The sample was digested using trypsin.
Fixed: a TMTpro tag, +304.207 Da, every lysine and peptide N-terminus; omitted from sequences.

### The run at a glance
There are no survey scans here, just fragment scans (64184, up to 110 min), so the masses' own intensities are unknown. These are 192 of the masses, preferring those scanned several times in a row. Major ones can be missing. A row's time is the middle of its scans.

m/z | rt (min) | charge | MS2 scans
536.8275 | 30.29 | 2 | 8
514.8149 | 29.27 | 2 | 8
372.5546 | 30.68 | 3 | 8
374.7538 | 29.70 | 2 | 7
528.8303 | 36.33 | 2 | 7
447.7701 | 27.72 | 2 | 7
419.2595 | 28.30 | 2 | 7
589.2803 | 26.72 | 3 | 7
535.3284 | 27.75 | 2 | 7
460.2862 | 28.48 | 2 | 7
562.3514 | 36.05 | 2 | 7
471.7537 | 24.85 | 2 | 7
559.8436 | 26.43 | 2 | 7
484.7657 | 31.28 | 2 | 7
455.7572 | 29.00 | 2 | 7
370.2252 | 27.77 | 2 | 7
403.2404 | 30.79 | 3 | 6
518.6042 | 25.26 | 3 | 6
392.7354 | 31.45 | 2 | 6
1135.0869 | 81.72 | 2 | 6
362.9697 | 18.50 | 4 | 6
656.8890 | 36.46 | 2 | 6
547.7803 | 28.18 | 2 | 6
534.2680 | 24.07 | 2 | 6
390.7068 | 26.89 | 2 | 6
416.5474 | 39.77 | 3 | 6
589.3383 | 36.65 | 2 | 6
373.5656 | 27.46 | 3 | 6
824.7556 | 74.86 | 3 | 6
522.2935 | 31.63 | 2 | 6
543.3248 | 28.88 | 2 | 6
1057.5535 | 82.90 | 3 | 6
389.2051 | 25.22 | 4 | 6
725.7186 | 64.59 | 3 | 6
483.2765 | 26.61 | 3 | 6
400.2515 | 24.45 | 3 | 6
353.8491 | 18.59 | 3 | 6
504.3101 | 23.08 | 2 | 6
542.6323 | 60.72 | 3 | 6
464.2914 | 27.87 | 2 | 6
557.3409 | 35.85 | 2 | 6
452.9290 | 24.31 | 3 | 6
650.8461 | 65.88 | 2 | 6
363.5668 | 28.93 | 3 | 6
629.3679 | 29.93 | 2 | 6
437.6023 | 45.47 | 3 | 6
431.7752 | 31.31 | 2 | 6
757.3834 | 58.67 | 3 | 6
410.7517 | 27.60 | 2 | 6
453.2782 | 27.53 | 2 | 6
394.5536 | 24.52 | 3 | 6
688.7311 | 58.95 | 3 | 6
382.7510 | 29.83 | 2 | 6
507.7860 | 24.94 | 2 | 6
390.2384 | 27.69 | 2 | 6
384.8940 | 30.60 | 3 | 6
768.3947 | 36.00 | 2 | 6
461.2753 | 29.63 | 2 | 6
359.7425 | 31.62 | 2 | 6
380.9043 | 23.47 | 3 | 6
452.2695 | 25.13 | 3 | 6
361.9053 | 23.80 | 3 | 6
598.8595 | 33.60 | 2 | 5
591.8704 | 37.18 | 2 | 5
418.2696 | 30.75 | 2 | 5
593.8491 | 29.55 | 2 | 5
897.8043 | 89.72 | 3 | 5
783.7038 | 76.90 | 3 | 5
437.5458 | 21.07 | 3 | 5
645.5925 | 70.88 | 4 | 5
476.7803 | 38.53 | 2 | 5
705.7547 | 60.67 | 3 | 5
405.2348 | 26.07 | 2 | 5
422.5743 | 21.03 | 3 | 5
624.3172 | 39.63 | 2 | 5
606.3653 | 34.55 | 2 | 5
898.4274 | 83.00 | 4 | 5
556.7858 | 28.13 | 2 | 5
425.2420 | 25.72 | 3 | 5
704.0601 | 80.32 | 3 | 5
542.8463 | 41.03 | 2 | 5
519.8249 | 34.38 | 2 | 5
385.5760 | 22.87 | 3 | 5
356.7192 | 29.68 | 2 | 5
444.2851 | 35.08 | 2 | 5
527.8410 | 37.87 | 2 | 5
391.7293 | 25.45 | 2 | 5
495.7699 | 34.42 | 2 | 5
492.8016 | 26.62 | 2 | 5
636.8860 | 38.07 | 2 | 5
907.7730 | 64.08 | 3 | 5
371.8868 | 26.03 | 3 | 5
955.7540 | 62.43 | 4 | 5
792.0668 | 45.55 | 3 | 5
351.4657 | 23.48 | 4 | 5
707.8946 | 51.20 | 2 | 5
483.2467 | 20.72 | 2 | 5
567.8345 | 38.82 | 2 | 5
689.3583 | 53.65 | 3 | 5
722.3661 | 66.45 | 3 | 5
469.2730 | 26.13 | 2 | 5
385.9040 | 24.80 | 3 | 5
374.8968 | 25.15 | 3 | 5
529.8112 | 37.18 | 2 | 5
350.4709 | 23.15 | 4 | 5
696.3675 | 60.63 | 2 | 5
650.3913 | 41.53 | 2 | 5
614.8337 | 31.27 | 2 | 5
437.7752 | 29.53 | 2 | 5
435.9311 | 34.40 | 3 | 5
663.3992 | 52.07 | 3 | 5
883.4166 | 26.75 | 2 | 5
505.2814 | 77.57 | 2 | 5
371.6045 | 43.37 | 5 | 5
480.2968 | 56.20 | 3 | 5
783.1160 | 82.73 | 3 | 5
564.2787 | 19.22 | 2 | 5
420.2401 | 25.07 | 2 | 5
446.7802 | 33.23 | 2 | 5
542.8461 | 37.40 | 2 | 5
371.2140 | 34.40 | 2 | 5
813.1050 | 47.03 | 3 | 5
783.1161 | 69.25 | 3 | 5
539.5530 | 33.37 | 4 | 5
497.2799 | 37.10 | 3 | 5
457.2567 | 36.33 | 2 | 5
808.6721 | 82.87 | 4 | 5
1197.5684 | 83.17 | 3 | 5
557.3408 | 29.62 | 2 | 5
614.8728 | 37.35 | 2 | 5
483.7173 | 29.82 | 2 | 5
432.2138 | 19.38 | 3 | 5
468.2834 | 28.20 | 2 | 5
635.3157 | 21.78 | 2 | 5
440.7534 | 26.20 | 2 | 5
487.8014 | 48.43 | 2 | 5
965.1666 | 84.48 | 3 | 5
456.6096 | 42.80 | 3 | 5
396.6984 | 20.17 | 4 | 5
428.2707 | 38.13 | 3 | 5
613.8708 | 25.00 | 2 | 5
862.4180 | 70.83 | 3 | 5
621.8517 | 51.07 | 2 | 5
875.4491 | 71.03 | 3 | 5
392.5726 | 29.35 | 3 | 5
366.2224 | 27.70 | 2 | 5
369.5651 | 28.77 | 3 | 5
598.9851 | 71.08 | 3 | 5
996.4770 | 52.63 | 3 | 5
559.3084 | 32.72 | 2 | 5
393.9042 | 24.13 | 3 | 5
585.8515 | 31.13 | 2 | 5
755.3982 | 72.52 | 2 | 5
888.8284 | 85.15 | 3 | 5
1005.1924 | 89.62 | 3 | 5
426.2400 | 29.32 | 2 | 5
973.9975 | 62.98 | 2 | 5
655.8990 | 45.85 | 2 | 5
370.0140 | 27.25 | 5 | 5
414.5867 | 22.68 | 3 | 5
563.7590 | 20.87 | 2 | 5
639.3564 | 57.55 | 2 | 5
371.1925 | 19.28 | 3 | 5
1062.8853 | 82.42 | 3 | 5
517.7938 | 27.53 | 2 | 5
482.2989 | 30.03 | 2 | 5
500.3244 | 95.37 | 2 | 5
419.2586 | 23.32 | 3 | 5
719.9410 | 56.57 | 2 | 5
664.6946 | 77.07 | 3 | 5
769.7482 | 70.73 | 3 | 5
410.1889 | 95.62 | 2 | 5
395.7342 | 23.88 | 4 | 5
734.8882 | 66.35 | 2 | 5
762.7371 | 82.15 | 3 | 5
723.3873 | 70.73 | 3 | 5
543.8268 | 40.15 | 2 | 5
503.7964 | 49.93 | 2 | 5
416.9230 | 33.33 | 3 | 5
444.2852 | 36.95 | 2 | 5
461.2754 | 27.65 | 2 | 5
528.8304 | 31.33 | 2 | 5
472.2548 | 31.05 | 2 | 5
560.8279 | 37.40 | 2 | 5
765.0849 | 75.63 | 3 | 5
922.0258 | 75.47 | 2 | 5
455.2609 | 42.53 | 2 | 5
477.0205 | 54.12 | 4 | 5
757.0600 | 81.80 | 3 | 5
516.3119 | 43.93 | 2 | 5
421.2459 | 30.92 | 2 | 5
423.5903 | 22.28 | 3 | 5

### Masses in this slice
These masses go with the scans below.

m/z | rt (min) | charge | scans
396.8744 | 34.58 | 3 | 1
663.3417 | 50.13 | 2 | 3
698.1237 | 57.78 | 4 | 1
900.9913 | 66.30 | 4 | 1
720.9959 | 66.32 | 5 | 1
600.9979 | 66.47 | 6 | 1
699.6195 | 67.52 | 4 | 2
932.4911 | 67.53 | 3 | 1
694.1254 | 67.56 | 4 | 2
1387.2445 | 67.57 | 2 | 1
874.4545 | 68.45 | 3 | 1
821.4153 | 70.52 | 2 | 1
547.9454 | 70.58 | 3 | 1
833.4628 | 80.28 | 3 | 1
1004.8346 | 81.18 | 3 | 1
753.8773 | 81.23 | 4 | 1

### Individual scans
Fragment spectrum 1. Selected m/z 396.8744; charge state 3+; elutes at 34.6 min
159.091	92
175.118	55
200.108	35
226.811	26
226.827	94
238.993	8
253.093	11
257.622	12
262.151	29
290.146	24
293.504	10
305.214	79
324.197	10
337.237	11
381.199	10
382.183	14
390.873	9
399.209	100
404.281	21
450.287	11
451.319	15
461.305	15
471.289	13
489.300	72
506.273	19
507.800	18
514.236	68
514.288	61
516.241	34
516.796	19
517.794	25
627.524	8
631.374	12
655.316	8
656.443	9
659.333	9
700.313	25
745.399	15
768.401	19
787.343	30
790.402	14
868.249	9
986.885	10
Peaks accounted for: 175.12 = y1 +R, 262.15 = y2 +S, 399.21 = y3 +H, 200.11 = y3 2+, 514.24 = y4 +D, 257.62 = y4 2+, 700.31 = y5 +W, 787.34 = y6 +S, 489.30 = b2 +PS, 790.40 = b4 +WD, 381.20 = y3-H2O, 382.18 = y3-NH3, 471.29 = b2-H2O, 461.31 = a2, 390.87 = precursor-H2O 3+, 253.09 = int DH, 159.09 = imm(W), 305.21 = whole tag
Candidates: {"PSWDHSR": 0.99}

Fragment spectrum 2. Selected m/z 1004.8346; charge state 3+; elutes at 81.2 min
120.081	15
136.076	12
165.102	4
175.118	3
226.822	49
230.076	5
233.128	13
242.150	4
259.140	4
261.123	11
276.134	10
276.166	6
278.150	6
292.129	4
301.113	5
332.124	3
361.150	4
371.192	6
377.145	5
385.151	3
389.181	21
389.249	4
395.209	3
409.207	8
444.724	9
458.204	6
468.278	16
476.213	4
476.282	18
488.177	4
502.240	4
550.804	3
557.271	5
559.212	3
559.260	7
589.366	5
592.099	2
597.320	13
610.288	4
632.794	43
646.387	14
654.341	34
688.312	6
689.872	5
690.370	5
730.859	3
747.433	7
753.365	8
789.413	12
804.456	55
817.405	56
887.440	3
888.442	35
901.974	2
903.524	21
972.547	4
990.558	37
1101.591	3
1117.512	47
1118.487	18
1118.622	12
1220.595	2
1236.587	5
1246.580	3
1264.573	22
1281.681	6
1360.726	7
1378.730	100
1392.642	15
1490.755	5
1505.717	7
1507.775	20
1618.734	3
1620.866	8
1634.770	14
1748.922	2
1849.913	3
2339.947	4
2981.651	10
Peaks accounted for: 175.12 = y1 +R, 276.17 = y2 +T, 389.25 = y3 +I, 476.28 = y4 +S, 589.37 = y5 +I, 646.39 = y6 +G, 747.43 = y7 +T, 804.46 = y8 +G, 903.52 = y9 +V, 990.56 = y10 +S, 1118.62 = y11 +Q, 1281.68 = y12 +Y, 1378.73 = y13 +P, 689.87 = y13 2+, 1507.78 = y14 +E, 1620.87 = y15 +L, 1748.92 = y16 +Q, 468.28 = b1 +Y, 597.32 = b2 +E, 654.34 = b3 +G, 817.41 = b4 +Y, 888.44 = b5 +A, 1117.51 = b7 +DN, 1264.57 = b8 +F, 1392.64 = b9 +Q, 1505.72 = b10 +L, 1634.77 = b11 +E, 259.14 = y2-NH3, 972.55 = y10-H2O, 1101.59 = y11-NH3, 550.80 = y11-H2O 2+, 1360.73 = y13-H2O, 1490.76 = y14-NH3, 1246.58 = b8-H2O, 789.41 = a4, 1236.59 = a8, 230.08 = int DN, 233.13 = int PY-CO, 242.15 = int QL, 261.12 = int PY, 276.13 = int FQ, 292.13 = int YQ, 301.11 = int ADN, 371.19 = int QLE, 377.15 = int DNF, 389.18 = int PYQ, 476.21 = int PYQS, 120.08 = imm(F), 136.08 = imm(Y), 690.37 = y13 2+ iso1
Candidates: {"YEGYADNFQLEPYQSVGTGISITR": 0.99}

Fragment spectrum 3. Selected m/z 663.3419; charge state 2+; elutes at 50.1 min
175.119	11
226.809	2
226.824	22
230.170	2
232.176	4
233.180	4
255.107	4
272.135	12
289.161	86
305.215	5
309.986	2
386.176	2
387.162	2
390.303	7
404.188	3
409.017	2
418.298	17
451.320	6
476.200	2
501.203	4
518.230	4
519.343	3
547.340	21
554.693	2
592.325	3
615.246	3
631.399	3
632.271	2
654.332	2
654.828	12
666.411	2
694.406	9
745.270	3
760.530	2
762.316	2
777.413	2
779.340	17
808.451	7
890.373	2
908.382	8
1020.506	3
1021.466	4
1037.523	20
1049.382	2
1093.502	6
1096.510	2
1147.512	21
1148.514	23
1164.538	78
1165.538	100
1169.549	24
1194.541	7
Peaks accounted for: 175.12 = y1 +R, 289.16 = y2 +N, 404.19 = y3 +D, 518.23 = y4 +N, 632.27 = y5 +N, 779.34 = y6 +F, 908.38 = y7 +E, 418.30 = b1 +L, 547.34 = b2 +E, 694.41 = b3 +F, 808.45 = b4 +N, 1037.52 = b6 +ND, 272.14 = y2-NH3, 386.18 = y3-H2O, 387.16 = y3-NH3, 501.20 = y4-NH3, 615.25 = y5-NH3, 762.32 = y6-NH3, 890.37 = y7-H2O, 390.30 = a1, 519.34 = a2, 666.41 = a3, 654.33 = precursor-H2O 2+, 654.83 = precursor-NH3 2+, 305.22 = whole tag
Candidates: {"LEFNNDNR": 0.99}

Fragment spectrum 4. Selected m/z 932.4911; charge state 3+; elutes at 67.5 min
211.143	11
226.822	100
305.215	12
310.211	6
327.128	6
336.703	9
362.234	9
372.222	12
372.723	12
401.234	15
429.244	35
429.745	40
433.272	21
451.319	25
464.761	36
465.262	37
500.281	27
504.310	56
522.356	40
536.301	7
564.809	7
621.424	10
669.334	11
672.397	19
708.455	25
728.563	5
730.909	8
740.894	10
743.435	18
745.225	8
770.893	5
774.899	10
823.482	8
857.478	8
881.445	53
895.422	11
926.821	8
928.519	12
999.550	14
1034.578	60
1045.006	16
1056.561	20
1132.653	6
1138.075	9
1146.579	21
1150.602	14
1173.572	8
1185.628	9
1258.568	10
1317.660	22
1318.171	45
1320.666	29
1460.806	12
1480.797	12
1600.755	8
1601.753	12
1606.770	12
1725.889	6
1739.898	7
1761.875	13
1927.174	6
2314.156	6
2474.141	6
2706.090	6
Peaks accounted for: 451.32 = y1 +K, 522.36 = y2 +A, 621.42 = y3 +V, 708.46 = y4 +S, 823.48 = y5 +D, 1034.58 = y7 +PN, 1480.80 = y11, 740.89 = y11 2+, 1146.58 = y22 2+, 362.23 = b1 +G, 433.27 = b2 +A, 504.31 = b3 +A, 672.40 = b5 +PA, 743.44 = b6 +A, 857.48 = b8 +GG, 928.52 = b9 +A, 999.55 = b10 +A, 1761.88 = b18, 1138.08 = y22-NH3 2+, 926.82 = precursor-NH3 3+, 310.21 = int PLV, 327.13 = int PND, 305.22 = whole tag
Candidates: {"GAAPAAGGAAAGGMPLVDPNDSVAK with a sodium ion in place of a proton (+21.982 Da); the site is not settled": 0.90}

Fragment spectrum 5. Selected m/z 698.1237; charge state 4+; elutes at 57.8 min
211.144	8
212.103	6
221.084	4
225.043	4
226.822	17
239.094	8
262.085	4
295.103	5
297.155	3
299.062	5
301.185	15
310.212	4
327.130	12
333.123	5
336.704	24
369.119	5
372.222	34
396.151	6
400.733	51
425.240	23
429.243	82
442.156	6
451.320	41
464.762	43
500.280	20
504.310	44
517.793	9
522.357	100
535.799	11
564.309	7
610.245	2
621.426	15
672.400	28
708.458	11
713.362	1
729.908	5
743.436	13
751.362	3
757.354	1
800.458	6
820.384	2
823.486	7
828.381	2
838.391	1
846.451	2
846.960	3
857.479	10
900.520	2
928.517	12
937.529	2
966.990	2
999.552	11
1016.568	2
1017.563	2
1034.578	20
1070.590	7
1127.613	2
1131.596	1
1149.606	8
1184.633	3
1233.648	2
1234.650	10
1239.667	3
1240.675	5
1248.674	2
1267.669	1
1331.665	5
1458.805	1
Relative to scan 4, this peptide measures about 5.99 Da lighter. The peaks in common include scan 4's b9, b10, y1, y2, y3, y4, y5 and y7.
Peaks accounted for: 451.32 = y1 +K, 522.36 = y2 +A, 621.43 = y3 +V, 708.46 = y4 +S, 823.49 = y5 +D, 937.53 = y6 +N, 1034.58 = y7 +P, 517.79 = y7 2+, 1149.61 = y8 +D, 1248.67 = y9 +V, 1458.81 = y11 +PL, 729.91 = y11 2+, 504.31 = b3 +GAA, 672.40 = b5 +PA, 743.44 = b6 +A, 800.46 = b7 +G, 857.48 = b8 +G, 928.52 = b9 +A, 999.55 = b10 +A, 1070.59 = b11 +A, 1127.61 = b12 +G, 1184.63 = b13 +G, 1331.67 = b14 +M(+15.99), 1016.57 = y7-H2O, 1131.60 = y8-H2O, 1267.67 = b14-CH4SO, 900.52 = a9, 211.14 = int PL, 212.10 = int PN, 262.09 = int GGM(+15.99), 297.16 = int PAAG, 310.21 = int PLV, 327.13 = int DPN, 333.12 = int AGGM(+15.99), 425.24 = int PLVD, 442.16 = int DPND, 1017.56 = y7-H2O iso1
Candidates: {"GAAPAAGGAAAGGM(+15.99)PLVDPNDSVAK": 0.99}

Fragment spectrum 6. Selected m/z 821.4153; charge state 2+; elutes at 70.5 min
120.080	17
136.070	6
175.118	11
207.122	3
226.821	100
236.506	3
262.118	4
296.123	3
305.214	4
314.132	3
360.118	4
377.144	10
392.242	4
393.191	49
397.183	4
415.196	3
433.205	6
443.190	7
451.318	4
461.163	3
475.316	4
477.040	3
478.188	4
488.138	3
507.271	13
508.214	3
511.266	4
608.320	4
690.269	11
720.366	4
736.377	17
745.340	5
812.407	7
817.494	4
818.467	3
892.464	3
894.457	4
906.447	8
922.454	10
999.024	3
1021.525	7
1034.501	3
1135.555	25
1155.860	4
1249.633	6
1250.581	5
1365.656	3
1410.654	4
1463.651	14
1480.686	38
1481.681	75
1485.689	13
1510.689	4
Peaks accounted for: 175.12 = y1 +R, 393.19 = y3 +SM, 508.21 = y4 +D, 720.37 = y6 +VI, 906.45 = y7 +W, 1034.50 = y8 +Q, 1135.56 = y9 +T, 1250.58 = y10 +D, 392.24 = b1 +S, 507.27 = b2 +D, 608.32 = b3 +T, 736.38 = b4 +Q, 922.45 = b5 +W, 1021.53 = b6 +V, 1249.63 = b8 +ID, 894.46 = a5, 812.41 = precursor-H2O 2+, 305.21 = whole tag
Candidates: {"SDTQWVIDSMR": 0.99}

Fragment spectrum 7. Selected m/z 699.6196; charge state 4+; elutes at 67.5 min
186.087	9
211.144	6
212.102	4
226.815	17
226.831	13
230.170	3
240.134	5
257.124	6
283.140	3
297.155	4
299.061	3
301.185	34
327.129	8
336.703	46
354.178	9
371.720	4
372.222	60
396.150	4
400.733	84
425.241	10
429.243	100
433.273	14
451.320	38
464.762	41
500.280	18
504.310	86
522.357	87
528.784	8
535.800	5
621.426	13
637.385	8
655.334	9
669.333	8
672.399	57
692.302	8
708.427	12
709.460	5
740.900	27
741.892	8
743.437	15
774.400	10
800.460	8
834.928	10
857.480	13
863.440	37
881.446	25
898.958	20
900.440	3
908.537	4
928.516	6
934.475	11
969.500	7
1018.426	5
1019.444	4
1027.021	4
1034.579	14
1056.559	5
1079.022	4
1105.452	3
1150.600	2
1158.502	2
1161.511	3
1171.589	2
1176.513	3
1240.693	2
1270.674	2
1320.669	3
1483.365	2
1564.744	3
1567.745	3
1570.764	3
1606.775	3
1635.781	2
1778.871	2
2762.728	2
Same neutral mass as scan 4, at another charge and at about the same time. Shared peaks include that scan's b6, b8, b9, y1, y2, y3, y7 and y11 2+.
Peaks accounted for: 451.32 = y1 +K, 522.36 = y2 +A, 621.43 = y3 +V, 1034.58 = y7, 1171.59 = y8 +D(+21.98), 740.90 = y11 2+ +PLV, 834.93 = y13 2+ +GM, 863.44 = y14 2+ +G, 898.96 = y15 2+ +A, 934.48 = y16 2+ +A, 1027.02 = y19 2+ +GGA, 433.27 = b2 +GA, 504.31 = b3 +A, 672.40 = b5 +PA, 743.44 = b6 +A, 800.46 = b7 +G, 857.48 = b8 +G, 928.52 = b9 +A, 186.09 = int AGG, 211.14 = int PL, 212.10 = int PN, 240.13 = int AAP, 257.12 = int AAGG, 297.16 = int PAAG, 327.13 = int PND, 354.18 = int PAAGG
Candidates: {"GAAPAAGGAAAGGMPLVDPNDSVAK and a sodium ion in place of a proton (+21.982 Da), position not fixed by the fragments": 0.90}

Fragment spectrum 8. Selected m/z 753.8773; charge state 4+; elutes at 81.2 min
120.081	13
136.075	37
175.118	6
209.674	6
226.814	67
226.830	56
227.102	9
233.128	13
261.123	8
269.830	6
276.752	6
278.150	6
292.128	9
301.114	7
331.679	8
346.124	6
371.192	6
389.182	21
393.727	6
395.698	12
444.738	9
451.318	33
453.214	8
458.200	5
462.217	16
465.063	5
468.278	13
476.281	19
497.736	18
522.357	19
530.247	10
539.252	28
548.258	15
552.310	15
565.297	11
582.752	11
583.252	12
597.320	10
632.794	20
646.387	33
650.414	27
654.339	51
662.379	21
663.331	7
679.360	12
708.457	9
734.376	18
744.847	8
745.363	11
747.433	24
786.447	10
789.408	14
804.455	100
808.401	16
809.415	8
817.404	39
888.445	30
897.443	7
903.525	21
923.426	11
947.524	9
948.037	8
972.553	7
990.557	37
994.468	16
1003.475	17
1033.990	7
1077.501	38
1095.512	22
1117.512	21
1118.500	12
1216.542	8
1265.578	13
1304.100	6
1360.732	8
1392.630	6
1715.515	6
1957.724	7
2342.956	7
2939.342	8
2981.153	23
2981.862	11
Same neutral mass as scan 2, at another charge and at about the same time. Shared peaks include that scan's b9, y1, y4, y6, y7, y8, y9 and y10.
Peaks accounted for: 175.12 = y1 +R, 476.28 = y4 +SIT, 646.39 = y6 +GI, 747.43 = y7 +T, 804.46 = y8 +G, 903.53 = y9 +V, 990.56 = y10 +S, 468.28 = b1 +Y, 597.32 = b2 +E, 654.34 = b3 +G, 817.40 = b4 +Y, 888.45 = b5 +A, 1003.48 = b6 +D, 1117.51 = b7 +N, 1392.63 = b9 +FQ, 786.45 = y8-H2O, 393.73 = y8-H2O 2+, 972.55 = y10-H2O, 1360.73 = y13-H2O, 789.41 = a4, 292.13 = int GYA, 301.11 = int ADN, 371.19 = int QLE, 389.18 = int PYQ, 120.08 = imm(F), 136.08 = imm(Y)
Candidates: {"YEGYADNFQLEPYQSVGTGISITR": 0.99}

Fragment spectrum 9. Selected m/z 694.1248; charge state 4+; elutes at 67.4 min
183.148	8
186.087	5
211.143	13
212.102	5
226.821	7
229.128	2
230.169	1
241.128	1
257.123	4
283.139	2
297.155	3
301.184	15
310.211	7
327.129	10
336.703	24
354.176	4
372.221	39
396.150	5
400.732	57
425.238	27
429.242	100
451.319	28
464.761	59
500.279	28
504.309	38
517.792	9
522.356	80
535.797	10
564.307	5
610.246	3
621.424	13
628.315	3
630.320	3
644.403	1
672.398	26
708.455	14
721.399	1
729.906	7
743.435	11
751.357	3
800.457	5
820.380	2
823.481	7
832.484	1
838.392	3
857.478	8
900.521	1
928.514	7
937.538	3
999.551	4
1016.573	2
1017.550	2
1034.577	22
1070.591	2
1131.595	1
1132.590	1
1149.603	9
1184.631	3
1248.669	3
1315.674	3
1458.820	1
Compared with scan 5, this peptide measures about 16.00 Da lighter. Recurring here: that scan's y4, y5, y7, y7 2+, y8, y9, y11 and y11 2+. Moved by the same mass: scan 5's b14 to 1315.67.
Peaks accounted for: 451.32 = y1 +K, 522.36 = y2 +A, 621.42 = y3 +V, 708.46 = y4 +S, 823.48 = y5 +D, 1034.58 = y7 +PN, 517.79 = y7 2+, 1149.60 = y8 +D, 1248.67 = y9 +V, 1458.82 = y11 +PL, 729.91 = y11 2+, 504.31 = b3 +GAA, 672.40 = b5 +PA, 743.44 = b6 +A, 800.46 = b7 +G, 857.48 = b8 +G, 928.51 = b9 +A, 999.55 = b10 +A, 1070.59 = b11 +A, 1184.63 = b13 +GG, 1315.67 = b14 +M, 1016.57 = y7-H2O, 1017.55 = y7-NH3, 1131.60 = y8-H2O, 721.40 = y11-NH3 2+, 644.40 = a5, 900.52 = a9, 183.15 = int PL-CO, 186.09 = int AGG, 211.14 = int PL, 212.10 = int PN, 257.12 = int AAGG, 297.16 = int PAAG, 310.21 = int PLV, 327.13 = int DPN, 354.18 = int PAAGG, 425.24 = int PLVD, 1132.59 = y8-H2O iso1
Candidates: {"GAAPAAGGAAAGGMPLVDPNDSVAK": 0.99}

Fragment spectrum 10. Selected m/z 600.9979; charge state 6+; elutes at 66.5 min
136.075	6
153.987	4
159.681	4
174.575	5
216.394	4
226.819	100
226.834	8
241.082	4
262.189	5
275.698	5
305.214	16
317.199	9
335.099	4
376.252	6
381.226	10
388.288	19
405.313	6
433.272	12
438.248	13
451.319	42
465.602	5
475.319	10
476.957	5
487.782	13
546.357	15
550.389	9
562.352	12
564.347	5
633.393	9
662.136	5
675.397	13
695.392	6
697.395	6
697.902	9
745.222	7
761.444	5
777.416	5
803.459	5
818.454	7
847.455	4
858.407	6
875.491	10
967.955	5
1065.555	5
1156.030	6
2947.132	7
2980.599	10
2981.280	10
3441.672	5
Peaks accounted for: 451.32 = y1 +K, 550.39 = y2 +V, 275.70 = y2 2+, 818.45 = y12 2+, 433.27 = b1 +Q, 546.36 = b2 +L, 675.40 = b3 +E, 803.46 = b4 +Q, 305.21 = whole tag
Candidates: {"QLEQEQMKQDVPSFRPGDTVEVK": 0.90}

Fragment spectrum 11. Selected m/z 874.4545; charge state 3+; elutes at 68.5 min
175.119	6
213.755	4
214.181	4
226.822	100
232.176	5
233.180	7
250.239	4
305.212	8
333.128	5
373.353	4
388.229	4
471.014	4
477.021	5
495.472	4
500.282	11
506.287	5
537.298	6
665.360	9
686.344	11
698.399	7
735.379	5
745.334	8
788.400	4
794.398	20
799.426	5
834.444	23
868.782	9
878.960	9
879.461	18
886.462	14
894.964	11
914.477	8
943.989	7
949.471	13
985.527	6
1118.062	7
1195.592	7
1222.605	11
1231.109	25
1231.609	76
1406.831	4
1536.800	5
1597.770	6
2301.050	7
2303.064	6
Peaks accounted for: 175.12 = y1 +R, 388.23 = y3 +VN, 735.38 = y6 +FAE, 834.44 = y7 +V, 949.47 = y8 +D, 878.96 = y12 2+, 914.48 = y13 2+ +A, 537.30 = b2 +TM, 665.36 = b3 +Q, 794.40 = b4 +E, 943.99 = b11 2+, 868.78 = precursor-NH3 3+, 305.21 = whole tag, 879.46 = y12 2+ iso1
Candidates: {"TMQEAPKYDDVFAEVNR": 0.99}

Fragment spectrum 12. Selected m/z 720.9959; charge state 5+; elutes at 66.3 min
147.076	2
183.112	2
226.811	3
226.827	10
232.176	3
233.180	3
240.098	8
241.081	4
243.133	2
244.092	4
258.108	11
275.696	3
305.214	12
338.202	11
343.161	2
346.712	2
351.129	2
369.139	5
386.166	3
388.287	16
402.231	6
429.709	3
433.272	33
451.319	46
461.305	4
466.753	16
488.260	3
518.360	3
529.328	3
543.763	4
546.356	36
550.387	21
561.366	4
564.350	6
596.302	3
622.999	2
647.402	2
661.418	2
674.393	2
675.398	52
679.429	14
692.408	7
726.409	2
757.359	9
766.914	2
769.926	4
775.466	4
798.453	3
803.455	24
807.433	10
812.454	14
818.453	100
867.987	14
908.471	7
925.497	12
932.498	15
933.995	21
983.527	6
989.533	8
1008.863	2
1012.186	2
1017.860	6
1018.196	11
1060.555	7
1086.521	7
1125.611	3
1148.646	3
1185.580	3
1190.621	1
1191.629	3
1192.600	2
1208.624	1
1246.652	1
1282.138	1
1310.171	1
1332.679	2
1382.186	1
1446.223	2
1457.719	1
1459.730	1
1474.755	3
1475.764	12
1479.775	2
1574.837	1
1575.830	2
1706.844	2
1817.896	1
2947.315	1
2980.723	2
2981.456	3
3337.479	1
The same neutral mass as scan 10, in a different charge state and at about the same time. Recurring here: scan 10's b1, b2, b3, b4, y1, y2, y2 2+ and y12 2+.
Peaks accounted for: 451.32 = y1 +K, 550.39 = y2 +V, 275.70 = y2 2+, 679.43 = y3 +E, 1148.65 = y8, 726.41 = y10 2+ +FR, 769.93 = y11 2+ +S, 818.45 = y12 2+ +P, 867.99 = y13 2+ +V, 925.50 = y14 2+ +D, 989.53 = y15 2+ +Q, 433.27 = b1 +Q, 546.36 = b2 +L, 675.40 = b3 +E, 803.46 = b4 +Q, 932.50 = b5 +E, 1060.56 = b6 +Q, 812.45 = b8 2+ +MK, 934.00 = b10 2+ +QD, 983.53 = b11 2+ +V, 1017.86 = b21 3+, 1575.83 = b22 2+ +V, 661.42 = y3-H2O, 529.33 = b2-NH3, 518.36 = a2, 647.40 = a3, 775.47 = a4, 240.10 = int EQ-H2O, 243.13 = int LE, 244.09 = int QD, 258.11 = int EQ, 343.16 = int QDV, 386.17 = int QEQ, 488.26 = int PSFR, 561.37 = int KQ, 564.35 = int MK, 692.41 = int QMK, 807.43 = int MKQD, 305.21 = whole tag, 1018.20 = b21 3+ iso1
Candidates: {"QLEQEQMKQDVPSFRPGDTVEVK": 0.99}

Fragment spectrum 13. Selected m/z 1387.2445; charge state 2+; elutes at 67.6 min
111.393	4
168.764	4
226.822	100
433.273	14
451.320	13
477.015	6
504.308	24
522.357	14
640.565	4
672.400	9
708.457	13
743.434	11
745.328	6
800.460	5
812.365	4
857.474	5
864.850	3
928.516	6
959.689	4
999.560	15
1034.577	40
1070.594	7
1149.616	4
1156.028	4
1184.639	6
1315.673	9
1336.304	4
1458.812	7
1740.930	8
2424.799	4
Same neutral mass as scan 9, in a different charge state and at about the same time. The peaks in common include scan 9's b13, b14, y1, y2, y4, y7, y8 and y11.
Peaks accounted for: 451.32 = y1 +K, 522.36 = y2 +A, 708.46 = y4 +SV, 1034.58 = y7 +PND, 1149.62 = y8 +D, 1458.81 = y11 +PLV, 433.27 = b2 +GA, 504.31 = b3 +A, 672.40 = b5 +PA, 743.43 = b6 +A, 800.46 = b7 +G, 857.47 = b8 +G, 928.52 = b9 +A, 999.56 = b10 +A, 1070.59 = b11 +A, 1184.64 = b13 +GG, 1315.67 = b14 +M
Candidates: {"GAAPAAGGAAAGGMPLVDPNDSVAK": 0.99}

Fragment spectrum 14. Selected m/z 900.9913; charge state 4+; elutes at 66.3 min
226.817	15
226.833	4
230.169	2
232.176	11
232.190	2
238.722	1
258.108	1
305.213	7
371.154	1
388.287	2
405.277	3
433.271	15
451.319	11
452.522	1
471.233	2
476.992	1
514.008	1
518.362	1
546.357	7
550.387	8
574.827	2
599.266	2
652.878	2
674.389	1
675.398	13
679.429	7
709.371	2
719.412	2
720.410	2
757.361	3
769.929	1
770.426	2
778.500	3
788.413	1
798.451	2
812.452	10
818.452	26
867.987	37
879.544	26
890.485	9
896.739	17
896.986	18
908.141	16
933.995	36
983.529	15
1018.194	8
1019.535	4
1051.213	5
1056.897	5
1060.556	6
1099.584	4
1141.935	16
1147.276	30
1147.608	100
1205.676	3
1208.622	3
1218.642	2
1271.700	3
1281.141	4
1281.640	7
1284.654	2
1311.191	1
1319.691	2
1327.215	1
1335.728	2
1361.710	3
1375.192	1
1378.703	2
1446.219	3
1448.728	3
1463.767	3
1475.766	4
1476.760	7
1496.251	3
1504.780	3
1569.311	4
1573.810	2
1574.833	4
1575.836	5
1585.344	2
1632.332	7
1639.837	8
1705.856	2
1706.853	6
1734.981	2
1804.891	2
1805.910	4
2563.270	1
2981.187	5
The same neutral mass as scan 12, at another charge and at about the same time. Shared peaks include that scan's b10 2+, b11 2+, y1, y2, y3, y11 2+, y12 2+ and y13 2+.
Peaks accounted for: 451.32 = y1 +K, 550.39 = y2 +V, 679.43 = y3 +E, 778.50 = y4 +V, 879.54 = y5 +T, 574.83 = y8 2+ +PGD, 652.88 = y9 2+ +R, 769.93 = y11 2+ +SF, 818.45 = y12 2+ +P, 1734.98 = y13 +V, 867.99 = y13 2+, 1205.68 = y16 2+ +KQD, 890.49 = y18 3+ +QM, 1463.77 = y20 2+ +QE, 1056.90 = y22 3+ +LE, 433.27 = b1 +Q, 546.36 = b2 +L, 675.40 = b3 +E, 1060.56 = b6 +QEQ, 812.45 = b8 2+ +MK, 934.00 = b10 2+ +QD, 983.53 = b11 2+ +V, 1361.71 = b18 2+, 908.14 = b18 3+, 1218.64 = b15-NH3 2+, 405.28 = a1, 518.36 = a2, 896.74 = precursor-NH3 4+, 258.11 = int EQ, 371.15 = int PGDT, 599.27 = int PGDTVE, 305.21 = whole tag, 770.43 = y11 2+ iso1, 896.99 = precursor-NH3 4+ iso1
Candidates: {"QLEQEQMKQDVPSFRPGDTVEVK": 0.99}

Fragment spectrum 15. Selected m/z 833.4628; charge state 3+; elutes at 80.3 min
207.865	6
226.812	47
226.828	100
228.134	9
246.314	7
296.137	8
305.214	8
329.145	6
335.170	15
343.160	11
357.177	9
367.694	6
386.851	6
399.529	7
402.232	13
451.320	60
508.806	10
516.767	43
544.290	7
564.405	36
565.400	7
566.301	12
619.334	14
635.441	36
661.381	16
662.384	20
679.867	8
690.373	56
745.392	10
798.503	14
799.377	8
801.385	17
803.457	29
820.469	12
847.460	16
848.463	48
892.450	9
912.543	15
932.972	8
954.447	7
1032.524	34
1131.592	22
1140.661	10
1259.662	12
Peaks accounted for: 451.32 = y1 +K, 564.41 = y2 +I, 635.44 = y3 +A, 798.50 = y4 +Y, 912.54 = y5 +N, 1140.66 = y7 +EV, 848.46 = y12 2+, 619.33 = b3 +ENA, 690.37 = b4 +A, 803.46 = b5 +L, 1032.52 = b7 +ND, 1131.59 = b8 +V, 1259.66 = b9 +Q, 228.13 = int LN, 329.15 = int NDV, 343.16 = int LND, 357.18 = int QVE, 305.21 = whole tag
Candidates: {"ENAALNDVQVEVNYAIK": 0.99}

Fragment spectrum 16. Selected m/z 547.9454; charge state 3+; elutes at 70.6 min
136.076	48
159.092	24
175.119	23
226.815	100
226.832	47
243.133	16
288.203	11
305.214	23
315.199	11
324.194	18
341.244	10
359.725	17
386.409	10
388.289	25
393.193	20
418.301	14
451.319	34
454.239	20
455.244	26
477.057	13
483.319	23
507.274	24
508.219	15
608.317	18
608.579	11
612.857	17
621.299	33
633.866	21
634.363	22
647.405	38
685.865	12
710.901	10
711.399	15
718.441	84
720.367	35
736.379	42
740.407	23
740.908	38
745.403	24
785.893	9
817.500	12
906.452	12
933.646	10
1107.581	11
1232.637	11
The same neutral mass as scan 6, at another charge and at about the same time. The peaks in common include that scan's b2, b3, b4, y1, y3, y4, y6 and y7.
Peaks accounted for: 175.12 = y1 +R, 393.19 = y3 +SM, 508.22 = y4 +D, 621.30 = y5 +I, 720.37 = y6 +V, 906.45 = y7 +W, 507.27 = b2 +SD, 608.32 = b3 +T, 736.38 = b4 +Q, 159.09 = imm(W), 305.21 = whole tag
Candidates: {"SDTQWVIDSMR": 0.99}

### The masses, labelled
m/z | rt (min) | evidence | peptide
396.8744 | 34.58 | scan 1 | PSWDHSR
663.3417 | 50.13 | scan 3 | LEFNNDNR
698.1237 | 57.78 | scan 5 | GAAPAAGGAAAGGM(+15.99)PLVDPNDSVAK
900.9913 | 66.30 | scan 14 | QLEQEQMKQDVPSFRPGDTVEVK
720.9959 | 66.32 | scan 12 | QLEQEQMKQDVPSFRPGDTVEVK
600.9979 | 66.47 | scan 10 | QLEQEQMKQDVPSFRPGDTVEVK
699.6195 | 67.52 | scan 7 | GAAPAAGGAAAGGMPLVDPNDSVAK with a sodium ion in place of a proton (+21.982 Da); the site is not settled
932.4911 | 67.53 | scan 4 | GAAPAAGGAAAGGMPLVDPNDSVAK, carrying a sodium ion in place of a proton (+21.982 Da) at an undetermined site
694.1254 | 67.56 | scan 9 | GAAPAAGGAAAGGMPLVDPNDSVAK
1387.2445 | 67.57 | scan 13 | GAAPAAGGAAAGGMPLVDPNDSVAK
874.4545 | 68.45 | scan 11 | TMQEAPKYDDVFAEVNR
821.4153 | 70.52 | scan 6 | SDTQWVIDSMR
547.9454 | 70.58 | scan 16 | SDTQWVIDSMR
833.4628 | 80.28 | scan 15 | ENAALNDVQVEVNYAIK
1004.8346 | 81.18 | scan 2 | YEGYADNFQLEPYQSVGTGISITR
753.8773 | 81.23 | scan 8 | YEGYADNFQLEPYQSVGTGISITR